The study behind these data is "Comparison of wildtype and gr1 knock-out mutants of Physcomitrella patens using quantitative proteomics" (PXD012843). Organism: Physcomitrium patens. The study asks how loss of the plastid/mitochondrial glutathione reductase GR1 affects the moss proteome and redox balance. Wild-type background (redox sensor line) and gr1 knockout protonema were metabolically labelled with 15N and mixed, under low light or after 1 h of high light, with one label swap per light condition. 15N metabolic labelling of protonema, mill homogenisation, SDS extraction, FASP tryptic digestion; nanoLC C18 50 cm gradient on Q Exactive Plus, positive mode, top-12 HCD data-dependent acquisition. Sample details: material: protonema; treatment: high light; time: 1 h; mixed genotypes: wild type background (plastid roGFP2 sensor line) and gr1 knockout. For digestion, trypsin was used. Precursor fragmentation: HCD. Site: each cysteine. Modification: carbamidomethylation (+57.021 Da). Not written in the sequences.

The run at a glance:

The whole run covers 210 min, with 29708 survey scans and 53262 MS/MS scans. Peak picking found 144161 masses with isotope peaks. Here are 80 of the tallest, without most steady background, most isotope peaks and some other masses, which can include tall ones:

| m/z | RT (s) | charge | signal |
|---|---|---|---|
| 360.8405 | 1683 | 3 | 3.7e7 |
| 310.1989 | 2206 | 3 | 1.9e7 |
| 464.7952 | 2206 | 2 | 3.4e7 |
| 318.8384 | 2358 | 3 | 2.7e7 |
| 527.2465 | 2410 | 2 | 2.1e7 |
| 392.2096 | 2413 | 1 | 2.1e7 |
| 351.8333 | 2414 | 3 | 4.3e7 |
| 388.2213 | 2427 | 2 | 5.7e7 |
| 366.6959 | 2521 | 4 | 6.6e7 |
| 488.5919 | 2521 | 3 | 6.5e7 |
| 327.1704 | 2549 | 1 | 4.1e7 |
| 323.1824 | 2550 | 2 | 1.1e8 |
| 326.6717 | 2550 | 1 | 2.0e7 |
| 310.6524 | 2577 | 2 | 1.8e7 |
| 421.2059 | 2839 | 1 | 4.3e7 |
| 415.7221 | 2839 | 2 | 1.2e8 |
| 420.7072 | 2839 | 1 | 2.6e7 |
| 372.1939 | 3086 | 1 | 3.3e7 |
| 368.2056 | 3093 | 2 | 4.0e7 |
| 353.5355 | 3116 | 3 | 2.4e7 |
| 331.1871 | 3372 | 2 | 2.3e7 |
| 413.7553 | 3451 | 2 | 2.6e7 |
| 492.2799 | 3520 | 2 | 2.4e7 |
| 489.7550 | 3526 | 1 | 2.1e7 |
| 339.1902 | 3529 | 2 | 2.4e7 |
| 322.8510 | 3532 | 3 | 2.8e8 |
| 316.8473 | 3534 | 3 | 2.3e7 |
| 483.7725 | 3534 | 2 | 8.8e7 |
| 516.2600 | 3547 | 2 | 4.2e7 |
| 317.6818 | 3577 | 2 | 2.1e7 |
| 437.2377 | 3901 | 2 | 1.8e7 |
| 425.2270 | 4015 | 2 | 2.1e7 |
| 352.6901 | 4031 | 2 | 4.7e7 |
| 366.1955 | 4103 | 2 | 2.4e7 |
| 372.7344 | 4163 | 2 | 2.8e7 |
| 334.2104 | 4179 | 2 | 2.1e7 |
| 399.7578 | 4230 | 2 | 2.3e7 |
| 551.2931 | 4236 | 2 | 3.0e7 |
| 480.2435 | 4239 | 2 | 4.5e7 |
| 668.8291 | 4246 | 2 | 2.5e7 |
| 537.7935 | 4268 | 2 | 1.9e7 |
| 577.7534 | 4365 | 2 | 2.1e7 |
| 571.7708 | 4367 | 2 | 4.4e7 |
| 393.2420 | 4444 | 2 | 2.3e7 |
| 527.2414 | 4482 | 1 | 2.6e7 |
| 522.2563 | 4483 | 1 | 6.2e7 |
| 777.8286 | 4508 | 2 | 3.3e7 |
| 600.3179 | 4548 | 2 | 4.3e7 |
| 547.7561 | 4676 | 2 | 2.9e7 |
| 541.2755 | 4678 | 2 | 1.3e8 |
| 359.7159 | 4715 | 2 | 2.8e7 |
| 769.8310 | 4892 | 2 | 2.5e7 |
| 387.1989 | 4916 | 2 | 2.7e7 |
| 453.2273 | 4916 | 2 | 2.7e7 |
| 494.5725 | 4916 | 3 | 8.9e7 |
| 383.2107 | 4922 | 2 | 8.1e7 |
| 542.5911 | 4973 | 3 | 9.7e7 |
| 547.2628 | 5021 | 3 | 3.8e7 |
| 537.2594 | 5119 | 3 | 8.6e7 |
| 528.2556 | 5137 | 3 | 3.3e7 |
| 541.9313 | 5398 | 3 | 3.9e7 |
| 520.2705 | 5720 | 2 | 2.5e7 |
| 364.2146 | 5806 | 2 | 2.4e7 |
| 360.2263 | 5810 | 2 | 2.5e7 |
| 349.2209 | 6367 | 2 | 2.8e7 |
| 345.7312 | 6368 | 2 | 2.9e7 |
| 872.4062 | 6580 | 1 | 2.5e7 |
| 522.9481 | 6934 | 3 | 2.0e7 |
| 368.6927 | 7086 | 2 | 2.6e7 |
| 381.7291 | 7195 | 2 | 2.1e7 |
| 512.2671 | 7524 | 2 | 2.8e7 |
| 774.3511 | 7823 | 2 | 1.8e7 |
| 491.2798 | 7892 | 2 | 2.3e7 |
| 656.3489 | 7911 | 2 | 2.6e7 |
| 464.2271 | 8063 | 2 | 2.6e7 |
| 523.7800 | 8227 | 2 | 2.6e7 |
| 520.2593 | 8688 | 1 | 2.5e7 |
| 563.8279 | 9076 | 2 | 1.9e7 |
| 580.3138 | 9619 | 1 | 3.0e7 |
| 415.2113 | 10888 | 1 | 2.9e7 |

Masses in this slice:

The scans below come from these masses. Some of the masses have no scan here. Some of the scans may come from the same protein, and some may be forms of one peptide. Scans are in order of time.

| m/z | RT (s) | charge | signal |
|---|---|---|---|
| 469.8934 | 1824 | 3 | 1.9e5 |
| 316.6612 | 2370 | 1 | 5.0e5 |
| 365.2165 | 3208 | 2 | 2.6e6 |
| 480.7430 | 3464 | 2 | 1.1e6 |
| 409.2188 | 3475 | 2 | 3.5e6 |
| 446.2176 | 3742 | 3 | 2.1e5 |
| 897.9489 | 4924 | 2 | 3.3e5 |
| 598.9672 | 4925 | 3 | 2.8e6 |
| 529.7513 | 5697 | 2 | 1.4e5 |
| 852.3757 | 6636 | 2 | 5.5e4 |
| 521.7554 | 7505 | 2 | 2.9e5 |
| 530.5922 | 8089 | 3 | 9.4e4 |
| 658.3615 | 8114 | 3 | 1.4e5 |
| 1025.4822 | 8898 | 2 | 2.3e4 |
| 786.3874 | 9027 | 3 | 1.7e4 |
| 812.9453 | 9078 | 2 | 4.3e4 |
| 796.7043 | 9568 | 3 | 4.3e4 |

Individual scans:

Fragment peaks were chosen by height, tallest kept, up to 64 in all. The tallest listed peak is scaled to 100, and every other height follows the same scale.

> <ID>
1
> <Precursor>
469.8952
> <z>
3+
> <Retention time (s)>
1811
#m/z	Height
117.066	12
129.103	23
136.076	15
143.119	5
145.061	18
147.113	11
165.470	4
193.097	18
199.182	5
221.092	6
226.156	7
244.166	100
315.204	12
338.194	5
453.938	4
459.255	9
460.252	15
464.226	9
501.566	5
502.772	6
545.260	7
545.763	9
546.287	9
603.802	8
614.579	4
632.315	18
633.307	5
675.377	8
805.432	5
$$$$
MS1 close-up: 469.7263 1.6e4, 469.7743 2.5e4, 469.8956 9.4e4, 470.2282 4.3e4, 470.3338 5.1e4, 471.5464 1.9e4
Annotated peaks: [(632.315, "y12^2"), (145.061, "b2"), (460.252, "y4"), (117.066, "a2"), (459.255, "y8^2"), (546.287, "y10^2"), (464.226, "parent-NH3^3"), (675.377, "y6"), (603.802, "y11^2"), (502.772, "y9^2"), (338.194, "y6^2")]
Likeliest peptide: GSGDSSLESKPSTR - secure
From: Tudor domain-containing protein (LOC112294574, A0A2K1J4F2)

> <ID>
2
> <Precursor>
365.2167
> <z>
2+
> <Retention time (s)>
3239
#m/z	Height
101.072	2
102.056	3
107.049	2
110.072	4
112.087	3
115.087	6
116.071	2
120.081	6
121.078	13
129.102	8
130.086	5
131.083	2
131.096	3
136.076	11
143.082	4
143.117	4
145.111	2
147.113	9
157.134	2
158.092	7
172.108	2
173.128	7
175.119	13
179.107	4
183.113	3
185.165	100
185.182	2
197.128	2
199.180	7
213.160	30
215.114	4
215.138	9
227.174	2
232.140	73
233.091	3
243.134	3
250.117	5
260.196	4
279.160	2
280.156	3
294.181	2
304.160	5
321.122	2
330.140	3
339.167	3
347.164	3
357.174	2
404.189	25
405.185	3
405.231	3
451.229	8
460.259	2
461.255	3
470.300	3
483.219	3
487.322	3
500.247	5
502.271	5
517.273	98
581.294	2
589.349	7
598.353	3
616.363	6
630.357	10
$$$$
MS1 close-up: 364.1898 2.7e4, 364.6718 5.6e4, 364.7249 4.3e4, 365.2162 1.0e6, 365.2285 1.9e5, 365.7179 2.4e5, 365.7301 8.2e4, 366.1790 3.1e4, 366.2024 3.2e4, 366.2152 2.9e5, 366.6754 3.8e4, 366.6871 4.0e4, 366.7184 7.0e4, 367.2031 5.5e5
Annotated peaks: [(185.165, "a2"), (517.273, "y5"), (232.140, "y2"), (213.160, "b2"), (404.189, "y4"), (175.119, "y1"), (630.357, "y6"), (199.180, "IL-CO internal"), (158.092, "y1-NH3"), (500.247, "y5-NH3"), (215.114, "y2-NH3"), (347.164, "y3"), (112.087, "immonium R-NH3"), (330.140, "y3-NH3"), (227.174, "IL internal")]
Likeliest peptide: VILGDGR - secure
From: monodehydroascorbate reductase (NADH) (Mdhar3, Q2I826)

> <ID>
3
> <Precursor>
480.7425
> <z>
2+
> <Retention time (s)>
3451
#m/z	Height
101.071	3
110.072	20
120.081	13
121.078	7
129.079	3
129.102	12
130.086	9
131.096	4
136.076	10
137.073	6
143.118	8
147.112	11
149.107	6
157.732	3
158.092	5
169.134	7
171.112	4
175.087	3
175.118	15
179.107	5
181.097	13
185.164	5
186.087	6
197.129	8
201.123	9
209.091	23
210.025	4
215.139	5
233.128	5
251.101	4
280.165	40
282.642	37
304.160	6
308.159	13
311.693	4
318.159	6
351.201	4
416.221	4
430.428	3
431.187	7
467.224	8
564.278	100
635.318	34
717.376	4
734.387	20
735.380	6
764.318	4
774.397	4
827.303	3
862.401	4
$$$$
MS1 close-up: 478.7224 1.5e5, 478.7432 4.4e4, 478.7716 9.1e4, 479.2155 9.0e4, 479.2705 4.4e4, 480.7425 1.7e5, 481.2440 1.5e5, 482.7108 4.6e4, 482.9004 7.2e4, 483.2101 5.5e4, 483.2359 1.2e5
Annotated peaks: [(564.278, "y4"), (282.642, "y4^2"), (635.318, "y5"), (209.091, "b2-H2O"), (734.387, "y6"), (175.118, "y1"), (308.159, "b3-H2O"), (136.076, "immonium Y"), (143.118, "VA-CO internal"), (467.224, "y3"), (197.129, "PV internal"), (169.134, "PV-CO internal"), (318.159, "y5^2"), (304.160, "y2"), (158.092, "y1-NH3"), (171.112, "VA internal"), (416.221, "y7^2")]
Likeliest peptide: EPVAPYER - secure
From: monodehydroascorbate reductase (NADH) (Mdhar3, Q2I826)

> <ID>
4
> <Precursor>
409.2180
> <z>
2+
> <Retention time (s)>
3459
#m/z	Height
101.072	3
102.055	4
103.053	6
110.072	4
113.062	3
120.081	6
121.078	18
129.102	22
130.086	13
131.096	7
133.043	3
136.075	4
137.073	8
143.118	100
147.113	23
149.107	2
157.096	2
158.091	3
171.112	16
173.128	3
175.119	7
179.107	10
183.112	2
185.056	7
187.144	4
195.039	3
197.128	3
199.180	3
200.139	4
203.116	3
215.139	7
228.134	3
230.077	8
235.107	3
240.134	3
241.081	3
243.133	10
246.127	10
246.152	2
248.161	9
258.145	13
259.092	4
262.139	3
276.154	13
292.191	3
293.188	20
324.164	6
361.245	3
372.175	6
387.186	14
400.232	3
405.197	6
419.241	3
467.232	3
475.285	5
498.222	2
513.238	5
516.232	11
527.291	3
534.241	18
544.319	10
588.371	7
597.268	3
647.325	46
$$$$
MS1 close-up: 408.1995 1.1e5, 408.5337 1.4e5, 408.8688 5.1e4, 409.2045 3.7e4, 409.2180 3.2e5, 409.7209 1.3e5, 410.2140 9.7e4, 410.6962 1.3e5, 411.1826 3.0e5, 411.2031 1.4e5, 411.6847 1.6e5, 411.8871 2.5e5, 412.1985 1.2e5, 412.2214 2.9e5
Annotated peaks: [(143.118, "a2"), (647.325, "y5"), (147.113, "y1"), (129.102, "y1-H2O"), (534.241, "y4"), (171.112, "b2"), (387.186, "y3-H2O"), (258.145, "y2-H2O"), (276.154, "y2"), (130.086, "y1-NH3"), (516.232, "y4-H2O"), (243.133, "IE internal"), (215.139, "IE-CO internal"), (324.164, "y5^2"), (405.197, "y3"), (372.175, "IEE internal"), (102.055, "immonium E"), (259.092, "EE internal"), (241.081, "EE-H2O internal")]
Likeliest peptide: GLIEEEK - uncertain or GLLEEEK - uncertain
Leucine and isoleucine cannot be told apart here.
From: monodehydroascorbate reductase (NADH) (Mdhar3, Q2I826)

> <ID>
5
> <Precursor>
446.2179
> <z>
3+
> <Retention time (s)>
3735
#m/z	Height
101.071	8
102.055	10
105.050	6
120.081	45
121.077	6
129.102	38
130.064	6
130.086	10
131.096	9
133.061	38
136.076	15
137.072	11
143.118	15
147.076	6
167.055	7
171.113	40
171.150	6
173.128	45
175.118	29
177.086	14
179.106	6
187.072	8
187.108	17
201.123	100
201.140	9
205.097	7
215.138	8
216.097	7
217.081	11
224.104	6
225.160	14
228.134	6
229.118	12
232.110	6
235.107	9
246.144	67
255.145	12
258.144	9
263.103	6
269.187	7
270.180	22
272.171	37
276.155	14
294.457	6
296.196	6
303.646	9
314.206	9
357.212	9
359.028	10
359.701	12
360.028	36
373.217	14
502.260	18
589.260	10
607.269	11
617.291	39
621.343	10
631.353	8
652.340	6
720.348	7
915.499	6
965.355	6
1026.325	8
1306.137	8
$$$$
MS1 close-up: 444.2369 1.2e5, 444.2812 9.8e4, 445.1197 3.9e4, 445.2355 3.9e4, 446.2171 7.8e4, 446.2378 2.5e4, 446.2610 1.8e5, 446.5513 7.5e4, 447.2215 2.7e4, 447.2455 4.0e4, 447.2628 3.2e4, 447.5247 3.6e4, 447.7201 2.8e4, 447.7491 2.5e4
Annotated peaks: [(120.081, "immonium F"), (617.291, "y5"), (272.171, "y2"), (175.118, "y1"), (502.260, "y4"), (373.217, "y3"), (255.145, "y2-NH3"), (607.269, "b5"), (102.055, "immonium E"), (589.260, "b5-H2O"), (720.348, "b6")]
Likeliest peptide: FKDDTIDETPR - secure
From: Uncharacterized protein (LOC112276723, A9U0K3)

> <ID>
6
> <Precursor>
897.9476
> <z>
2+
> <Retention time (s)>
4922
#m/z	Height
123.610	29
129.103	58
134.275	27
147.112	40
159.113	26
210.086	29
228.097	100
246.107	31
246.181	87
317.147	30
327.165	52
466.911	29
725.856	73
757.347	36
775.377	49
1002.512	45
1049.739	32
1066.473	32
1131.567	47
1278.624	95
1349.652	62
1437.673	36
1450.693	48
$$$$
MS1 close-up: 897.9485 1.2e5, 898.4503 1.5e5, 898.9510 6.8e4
Annotated peaks: [(228.097, "b3-H2O"), (1278.624, "y11"), (246.181, "y2"), (725.856, "y13^2"), (1349.652, "y12"), (129.103, "y1-H2O"), (327.165, "b4-H2O"), (775.377, "b8-H2O"), (1450.693, "y13"), (1131.567, "y10"), (1002.512, "y9"), (147.112, "y1"), (246.107, "b3")]
Likeliest peptide: GTSVTAFEKDDQGNVVK - secure
From: monodehydroascorbate reductase (NADH) (Mdhar3, Q2I826)

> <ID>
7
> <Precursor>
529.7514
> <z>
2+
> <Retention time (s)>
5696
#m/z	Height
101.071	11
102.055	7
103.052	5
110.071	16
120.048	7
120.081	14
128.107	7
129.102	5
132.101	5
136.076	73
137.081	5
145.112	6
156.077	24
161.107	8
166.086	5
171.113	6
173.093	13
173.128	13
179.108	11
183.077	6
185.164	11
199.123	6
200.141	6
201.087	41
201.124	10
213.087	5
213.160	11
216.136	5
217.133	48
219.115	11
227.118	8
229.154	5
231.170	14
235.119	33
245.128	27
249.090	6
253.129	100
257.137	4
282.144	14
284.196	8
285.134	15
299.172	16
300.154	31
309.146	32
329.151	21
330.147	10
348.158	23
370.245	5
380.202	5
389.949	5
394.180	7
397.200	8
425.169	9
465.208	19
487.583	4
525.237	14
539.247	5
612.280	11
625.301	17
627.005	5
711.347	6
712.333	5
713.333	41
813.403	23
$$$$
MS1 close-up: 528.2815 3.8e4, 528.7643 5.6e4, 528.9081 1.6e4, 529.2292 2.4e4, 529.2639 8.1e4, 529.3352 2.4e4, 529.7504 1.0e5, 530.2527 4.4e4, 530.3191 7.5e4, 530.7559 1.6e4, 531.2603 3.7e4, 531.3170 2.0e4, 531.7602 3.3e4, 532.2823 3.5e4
Annotated peaks: [(253.129, "y2"), (235.119, "y2-H2O"), (156.077, "y1"), (348.158, "b3"), (465.208, "y4"), (110.071, "immonium H"), (120.081, "immonium F"), (173.128, "a2"), (612.280, "y5"), (330.147, "b3-H2O"), (201.124, "b2"), (394.180, "M[Oxidation]VF internal"), (711.347, "y6")]
Likeliest peptide: VTM[Oxidation]VFPDPH - secure
From: monodehydroascorbate reductase (NADH) (Mdhar3, Q2I826)

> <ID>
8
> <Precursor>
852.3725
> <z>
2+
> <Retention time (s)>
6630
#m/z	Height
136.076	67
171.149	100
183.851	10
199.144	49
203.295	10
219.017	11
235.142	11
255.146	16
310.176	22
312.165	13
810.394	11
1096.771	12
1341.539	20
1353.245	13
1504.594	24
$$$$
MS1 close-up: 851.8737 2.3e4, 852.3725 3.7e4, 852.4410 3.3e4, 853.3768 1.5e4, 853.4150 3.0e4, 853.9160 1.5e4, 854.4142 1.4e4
Annotated peaks: [(171.149, "a2"), (136.076, "immonium Y"), (199.144, "b2"), (1504.594, "y12"), (310.176, "y2"), (1341.539, "y11"), (810.394, "y6")]
Likeliest peptide: VVYDDGDEEELEYK with an M+1 precursor - probable
From: Tudor domain-containing protein (LOC112294574, A0A2K1J4F2)

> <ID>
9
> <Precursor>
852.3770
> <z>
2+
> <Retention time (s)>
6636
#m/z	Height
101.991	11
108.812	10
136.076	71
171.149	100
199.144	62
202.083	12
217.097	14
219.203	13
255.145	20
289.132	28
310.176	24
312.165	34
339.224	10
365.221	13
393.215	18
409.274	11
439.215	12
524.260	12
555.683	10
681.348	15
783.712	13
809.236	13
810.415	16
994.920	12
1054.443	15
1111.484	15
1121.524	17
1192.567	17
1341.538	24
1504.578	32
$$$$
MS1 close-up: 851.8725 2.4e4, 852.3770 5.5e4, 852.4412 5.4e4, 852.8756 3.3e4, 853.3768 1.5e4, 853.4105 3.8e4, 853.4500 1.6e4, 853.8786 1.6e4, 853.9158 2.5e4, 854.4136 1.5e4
Annotated peaks: [(171.149, "a2"), (136.076, "immonium Y"), (199.144, "b2"), (1504.578, "y12"), (1341.538, "y11"), (310.176, "y2"), (1111.484, "y9"), (681.348, "y5"), (1054.443, "y8"), (439.215, "y3")]
Likeliest peptide: VVYDDGDEEELEYK with an M+1 precursor - secure
From: Tudor domain-containing protein (LOC112294574, A0A2K1J4F2)

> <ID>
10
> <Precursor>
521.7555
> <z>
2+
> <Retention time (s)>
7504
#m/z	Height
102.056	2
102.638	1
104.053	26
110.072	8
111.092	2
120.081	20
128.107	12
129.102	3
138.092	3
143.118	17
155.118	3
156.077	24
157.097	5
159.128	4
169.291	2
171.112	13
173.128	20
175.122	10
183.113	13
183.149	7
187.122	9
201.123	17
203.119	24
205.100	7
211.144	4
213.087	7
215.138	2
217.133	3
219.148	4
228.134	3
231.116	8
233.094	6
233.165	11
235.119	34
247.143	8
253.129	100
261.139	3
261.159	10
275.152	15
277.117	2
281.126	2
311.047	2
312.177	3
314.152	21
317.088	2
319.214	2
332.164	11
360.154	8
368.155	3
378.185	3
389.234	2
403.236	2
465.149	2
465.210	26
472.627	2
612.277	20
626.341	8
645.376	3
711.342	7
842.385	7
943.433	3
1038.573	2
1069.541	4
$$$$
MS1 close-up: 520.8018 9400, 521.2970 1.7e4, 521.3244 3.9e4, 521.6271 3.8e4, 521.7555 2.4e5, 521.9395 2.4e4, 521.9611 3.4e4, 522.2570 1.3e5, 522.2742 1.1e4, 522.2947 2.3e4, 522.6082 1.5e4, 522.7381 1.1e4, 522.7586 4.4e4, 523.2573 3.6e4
Against scan 7, the neutral mass is about 15.99 Da lighter. Shared peaks include that scan's b2, y1, y2, y4, y5 and y6. Shifted by that mass: scan 7's b3 to 332.164.
Annotated peaks: [(253.129, "y2"), (235.119, "y2-H2O"), (465.210, "y4"), (104.053, "immonium M"), (156.077, "y1"), (203.119, "MV-CO internal"), (314.152, "b3-H2O"), (173.128, "a2"), (120.081, "immonium F"), (612.277, "y5"), (201.123, "b2"), (183.113, "b2-H2O"), (332.164, "b3"), (231.116, "MV internal"), (110.072, "immonium H"), (247.143, "VF internal"), (360.154, "FPD internal"), (842.385, "y7"), (205.100, "TM-CO internal"), (711.342, "y6"), (213.087, "PD internal"), (233.094, "TM internal"), (219.148, "VF-CO internal"), (368.155, "y3"), (943.433, "y8"), (378.185, "MVF internal")]
Likeliest peptide: VTMVFPDPH - secure
From: monodehydroascorbate reductase (NADH) (Mdhar3, Q2I826)

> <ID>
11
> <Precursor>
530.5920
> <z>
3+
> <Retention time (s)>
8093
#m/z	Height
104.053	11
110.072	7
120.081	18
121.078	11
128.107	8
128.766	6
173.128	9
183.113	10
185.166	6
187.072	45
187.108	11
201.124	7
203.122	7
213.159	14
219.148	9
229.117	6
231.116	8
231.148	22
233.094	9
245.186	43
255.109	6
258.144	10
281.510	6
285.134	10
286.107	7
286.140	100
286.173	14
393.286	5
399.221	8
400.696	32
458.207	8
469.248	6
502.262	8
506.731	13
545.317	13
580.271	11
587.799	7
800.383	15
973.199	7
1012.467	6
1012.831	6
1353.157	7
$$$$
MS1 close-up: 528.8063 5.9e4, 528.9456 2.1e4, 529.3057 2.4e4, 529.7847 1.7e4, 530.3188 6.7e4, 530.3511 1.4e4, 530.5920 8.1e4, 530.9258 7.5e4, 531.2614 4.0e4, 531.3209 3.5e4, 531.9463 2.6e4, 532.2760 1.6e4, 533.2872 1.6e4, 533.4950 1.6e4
Relative to scan 10, this peptide measures about 547.26 Da heavier. Shared peaks include scan 10's b2. Shifted by that mass: that scan's y2 to 800.383 (y6 here), y4 to 1012.467 (y8 here).
Annotated peaks: [(400.696, "y6^2"), (120.081, "immonium F"), (800.383, "y6"), (506.731, "y8^2"), (104.053, "immonium M"), (580.271, "y9^2"), (183.113, "b2-H2O"), (173.128, "a2"), (458.207, "y7^2"), (201.124, "b2"), (110.072, "immonium H"), (1012.467, "y8")]
Likeliest peptide: VTMVFPDPHFM[Oxidation]PR - probable
From: monodehydroascorbate reductase (NADH) (Mdhar3, Q2I826)

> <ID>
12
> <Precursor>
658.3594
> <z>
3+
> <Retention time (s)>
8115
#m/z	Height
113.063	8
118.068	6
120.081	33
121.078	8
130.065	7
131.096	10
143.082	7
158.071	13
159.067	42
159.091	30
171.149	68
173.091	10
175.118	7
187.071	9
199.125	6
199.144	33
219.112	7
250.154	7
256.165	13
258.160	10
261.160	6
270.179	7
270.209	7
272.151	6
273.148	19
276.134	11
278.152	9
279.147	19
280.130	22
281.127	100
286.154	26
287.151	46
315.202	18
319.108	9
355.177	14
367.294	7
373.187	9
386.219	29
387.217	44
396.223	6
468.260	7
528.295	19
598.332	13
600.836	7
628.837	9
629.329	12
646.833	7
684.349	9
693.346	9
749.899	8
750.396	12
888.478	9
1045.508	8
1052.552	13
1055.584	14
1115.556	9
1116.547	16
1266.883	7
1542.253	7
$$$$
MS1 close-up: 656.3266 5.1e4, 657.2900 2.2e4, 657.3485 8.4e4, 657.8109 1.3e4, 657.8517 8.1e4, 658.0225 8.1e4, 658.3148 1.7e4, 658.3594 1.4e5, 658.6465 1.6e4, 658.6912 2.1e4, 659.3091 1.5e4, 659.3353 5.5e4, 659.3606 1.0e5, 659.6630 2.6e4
Annotated peaks: [(171.149, "a2"), (199.144, "b2"), (120.081, "immonium F"), (528.295, "y9^2"), (1055.584, "y9"), (256.165, "b3"), (750.396, "y14^2 13C"), (276.134, "GAF internal"), (628.837, "y12^2"), (693.346, "y13^2"), (684.349, "y13-H2O^2"), (749.899, "y14^2"), (175.118, "y1")]
Likeliest peptide: VVGAFLEGGSPDENKLLAR with an M+1 precursor - probable
From: monodehydroascorbate reductase (NADH) (Mdhar3, Q2I826)

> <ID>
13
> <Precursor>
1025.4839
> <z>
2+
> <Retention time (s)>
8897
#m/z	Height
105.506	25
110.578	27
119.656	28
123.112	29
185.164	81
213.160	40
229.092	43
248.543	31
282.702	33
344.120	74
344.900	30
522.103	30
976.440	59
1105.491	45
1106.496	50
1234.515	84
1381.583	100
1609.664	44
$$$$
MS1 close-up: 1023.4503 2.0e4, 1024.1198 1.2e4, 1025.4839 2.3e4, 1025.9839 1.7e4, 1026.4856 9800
Annotated peaks: [(1381.583, "y11"), (1234.515, "y10"), (185.164, "a2"), (344.120, "NND internal"), (976.440, "y8"), (1106.496, "y9 13C"), (1105.491, "y9"), (229.092, "NN internal"), (213.160, "b2")]
Likeliest peptide: LVNNDLFEEEEEEALEK - probable
From: Chalcone-flavonone isomerase family protein (LOC112277939, A9T3E4)

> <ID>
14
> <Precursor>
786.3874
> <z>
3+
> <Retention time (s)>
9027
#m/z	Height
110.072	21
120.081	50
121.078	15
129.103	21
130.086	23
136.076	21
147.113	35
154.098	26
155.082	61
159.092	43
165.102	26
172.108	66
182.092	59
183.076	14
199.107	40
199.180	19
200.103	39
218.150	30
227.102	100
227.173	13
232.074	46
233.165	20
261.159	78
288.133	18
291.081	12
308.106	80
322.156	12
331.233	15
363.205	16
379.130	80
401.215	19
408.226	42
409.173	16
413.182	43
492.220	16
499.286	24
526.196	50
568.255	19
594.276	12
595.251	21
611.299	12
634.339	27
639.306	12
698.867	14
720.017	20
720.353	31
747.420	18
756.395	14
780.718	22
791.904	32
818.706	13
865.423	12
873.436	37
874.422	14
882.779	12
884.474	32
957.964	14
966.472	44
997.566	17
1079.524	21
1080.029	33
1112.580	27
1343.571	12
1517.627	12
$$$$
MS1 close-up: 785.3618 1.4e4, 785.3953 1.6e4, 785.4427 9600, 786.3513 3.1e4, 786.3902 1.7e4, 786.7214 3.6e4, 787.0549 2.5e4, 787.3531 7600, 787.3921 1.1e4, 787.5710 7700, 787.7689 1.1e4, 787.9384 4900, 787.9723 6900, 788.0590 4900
Annotated peaks: [(227.102, "PE internal"), (172.108, "a2"), (182.092, "b2-H2O"), (966.472, "y17^2"), (413.182, "PEW internal"), (159.092, "immonium W"), (199.107, "PE-CO internal"), (200.103, "b2"), (873.436, "y16^2"), (147.113, "y1"), (1080.029, "y19^2 13C"), (884.474, "y8"), (791.904, "y15^2"), (720.353, "y19^3 13C"), (218.150, "y2"), (634.339, "y6"), (1112.580, "y10"), (499.286, "y9^2"), (130.086, "y1-NH3"), (780.718, "parent-NH3^3"), (136.076, "immonium Y"), (110.072, "immonium H"), (1079.524, "y19^2"), (129.103, "y1-H2O"), (595.251, "b5-NH3"), (720.017, "y19^3"), (747.420, "y7"), (997.566, "y9"), (409.173, "b4-NH3"), (331.233, "y3"), (698.867, "y13^2"), (756.395, "y14^2"), (957.964, "y17-NH3^2"), (183.076, "b2-NH3")]
Likeliest peptide: QAPEWYADNGIDLHLSSEIAK - secure
From: monodehydroascorbate reductase (NADH) (Mdhar3, Q2I826)

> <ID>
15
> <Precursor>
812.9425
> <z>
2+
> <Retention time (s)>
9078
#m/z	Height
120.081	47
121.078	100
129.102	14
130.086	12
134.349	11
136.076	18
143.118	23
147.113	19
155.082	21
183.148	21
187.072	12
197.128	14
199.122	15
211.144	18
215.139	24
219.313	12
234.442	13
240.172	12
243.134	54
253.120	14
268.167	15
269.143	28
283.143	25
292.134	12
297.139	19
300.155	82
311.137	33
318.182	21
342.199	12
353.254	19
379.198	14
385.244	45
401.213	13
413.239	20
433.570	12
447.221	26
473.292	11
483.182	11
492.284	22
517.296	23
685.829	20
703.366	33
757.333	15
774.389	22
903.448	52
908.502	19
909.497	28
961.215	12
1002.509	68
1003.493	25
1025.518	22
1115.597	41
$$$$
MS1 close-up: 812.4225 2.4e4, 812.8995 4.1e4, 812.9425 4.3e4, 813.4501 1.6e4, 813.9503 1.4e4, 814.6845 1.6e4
Annotated peaks: [(300.155, "b3"), (1002.509, "y10"), (243.134, "b2"), (903.448, "y9"), (1115.597, "y11"), (703.366, "y7"), (215.139, "a2"), (517.296, "y5"), (774.389, "y8"), (492.284, "b5-H2O"), (413.239, "LVEA internal"), (147.113, "y1"), (268.167, "LGP internal"), (379.198, "b4-H2O"), (129.102, "y1-H2O"), (130.086, "y1-NH3")]
Likeliest peptide: ELGPLLVEAGEAEAVK - secure
From: Tudor domain-containing protein (LOC112294574, A0A2K1J4F2)

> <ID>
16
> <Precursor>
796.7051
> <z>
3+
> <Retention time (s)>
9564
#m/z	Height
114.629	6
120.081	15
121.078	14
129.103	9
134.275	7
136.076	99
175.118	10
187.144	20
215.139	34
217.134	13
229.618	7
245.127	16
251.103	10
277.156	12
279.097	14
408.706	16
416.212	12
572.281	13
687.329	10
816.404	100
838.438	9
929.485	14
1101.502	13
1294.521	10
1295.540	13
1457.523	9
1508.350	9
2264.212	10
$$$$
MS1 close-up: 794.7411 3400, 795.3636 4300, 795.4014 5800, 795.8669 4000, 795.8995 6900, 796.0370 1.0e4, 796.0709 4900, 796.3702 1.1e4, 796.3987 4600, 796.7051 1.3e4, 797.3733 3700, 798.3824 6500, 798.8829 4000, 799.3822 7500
Annotated peaks: [(816.404, "y6"), (136.076, "immonium Y"), (408.706, "y6^2"), (245.127, "y2-NH3"), (120.081, "immonium F"), (279.097, "DY internal"), (929.485, "y7"), (572.281, "y4"), (416.212, "KGET internal"), (277.156, "YL internal"), (687.329, "b7"), (251.103, "YS internal"), (1294.521, "b12"), (175.118, "y1")]
Likeliest peptide: AAEKGETVDDYDYLPFFYSR with an M+2 precursor - probable
From: monodehydroascorbate reductase (NADH) (Mdhar3, Q2I826)

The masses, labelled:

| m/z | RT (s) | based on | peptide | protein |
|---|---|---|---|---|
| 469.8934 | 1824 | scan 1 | GSGDSSLESKPSTR | Tudor domain-containing protein (A0A2K1J4F2) |
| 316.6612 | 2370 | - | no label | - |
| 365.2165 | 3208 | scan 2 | VILGDGR | Mdhar3 |
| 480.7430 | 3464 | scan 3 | EPVAPYER | Mdhar3 |
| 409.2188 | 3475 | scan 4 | GLIEEEK (I or L uncertain) | Mdhar3 |
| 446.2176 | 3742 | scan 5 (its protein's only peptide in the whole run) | FKDDTIDETPR | Uncharacterized protein (A9U0K3) (rests on one peptide) |
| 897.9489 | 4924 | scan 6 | GTSVTAFEKDDQGNVVK | Mdhar3 |
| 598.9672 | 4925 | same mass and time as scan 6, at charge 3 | GTSVTAFEKDDQGNVVK | Mdhar3 |
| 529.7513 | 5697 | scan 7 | VTM[Oxidation]VFPDPH | Mdhar3 |
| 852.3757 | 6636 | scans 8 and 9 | VVYDDGDEEELEYK with an M+1 precursor | Tudor domain-containing protein (A0A2K1J4F2) |
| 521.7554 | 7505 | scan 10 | VTMVFPDPH | Mdhar3 |
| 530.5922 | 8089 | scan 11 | VTMVFPDPHFM[Oxidation]PR | Mdhar3 |
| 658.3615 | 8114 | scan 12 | VVGAFLEGGSPDENKLLAR with an M+1 precursor | Mdhar3 |
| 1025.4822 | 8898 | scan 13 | LVNNDLFEEEEEEALEK | Chalcone-flavonone isomerase family protein (A9T3E4) |
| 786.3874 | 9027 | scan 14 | QAPEWYADNGIDLHLSSEIAK | Mdhar3 |
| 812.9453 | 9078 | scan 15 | ELGPLLVEAGEAEAVK | Tudor domain-containing protein (A0A2K1J4F2) |
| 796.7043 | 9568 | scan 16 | AAEKGETVDDYDYLPFFYSR with an M+2 precursor | Mdhar3 |

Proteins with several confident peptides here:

- Scans 1, 8, 9 and 15: 3 peptides of Tudor domain-containing protein (LOC112294574, A0A2K1J4F2). These scans cover residues 97-126 and 236-249 of its 892 residues.
- Scans 2, 3, 4, 6, 7, 10, 11, 12, 14 and 16: 9 peptides of monodehydroascorbate reductase (NADH) (Mdhar3, Q2I826). These scans cover residues 40-47, 77-97, 189-201, 225-248, 270-276, 331-350 and 391-409 of its 434 residues.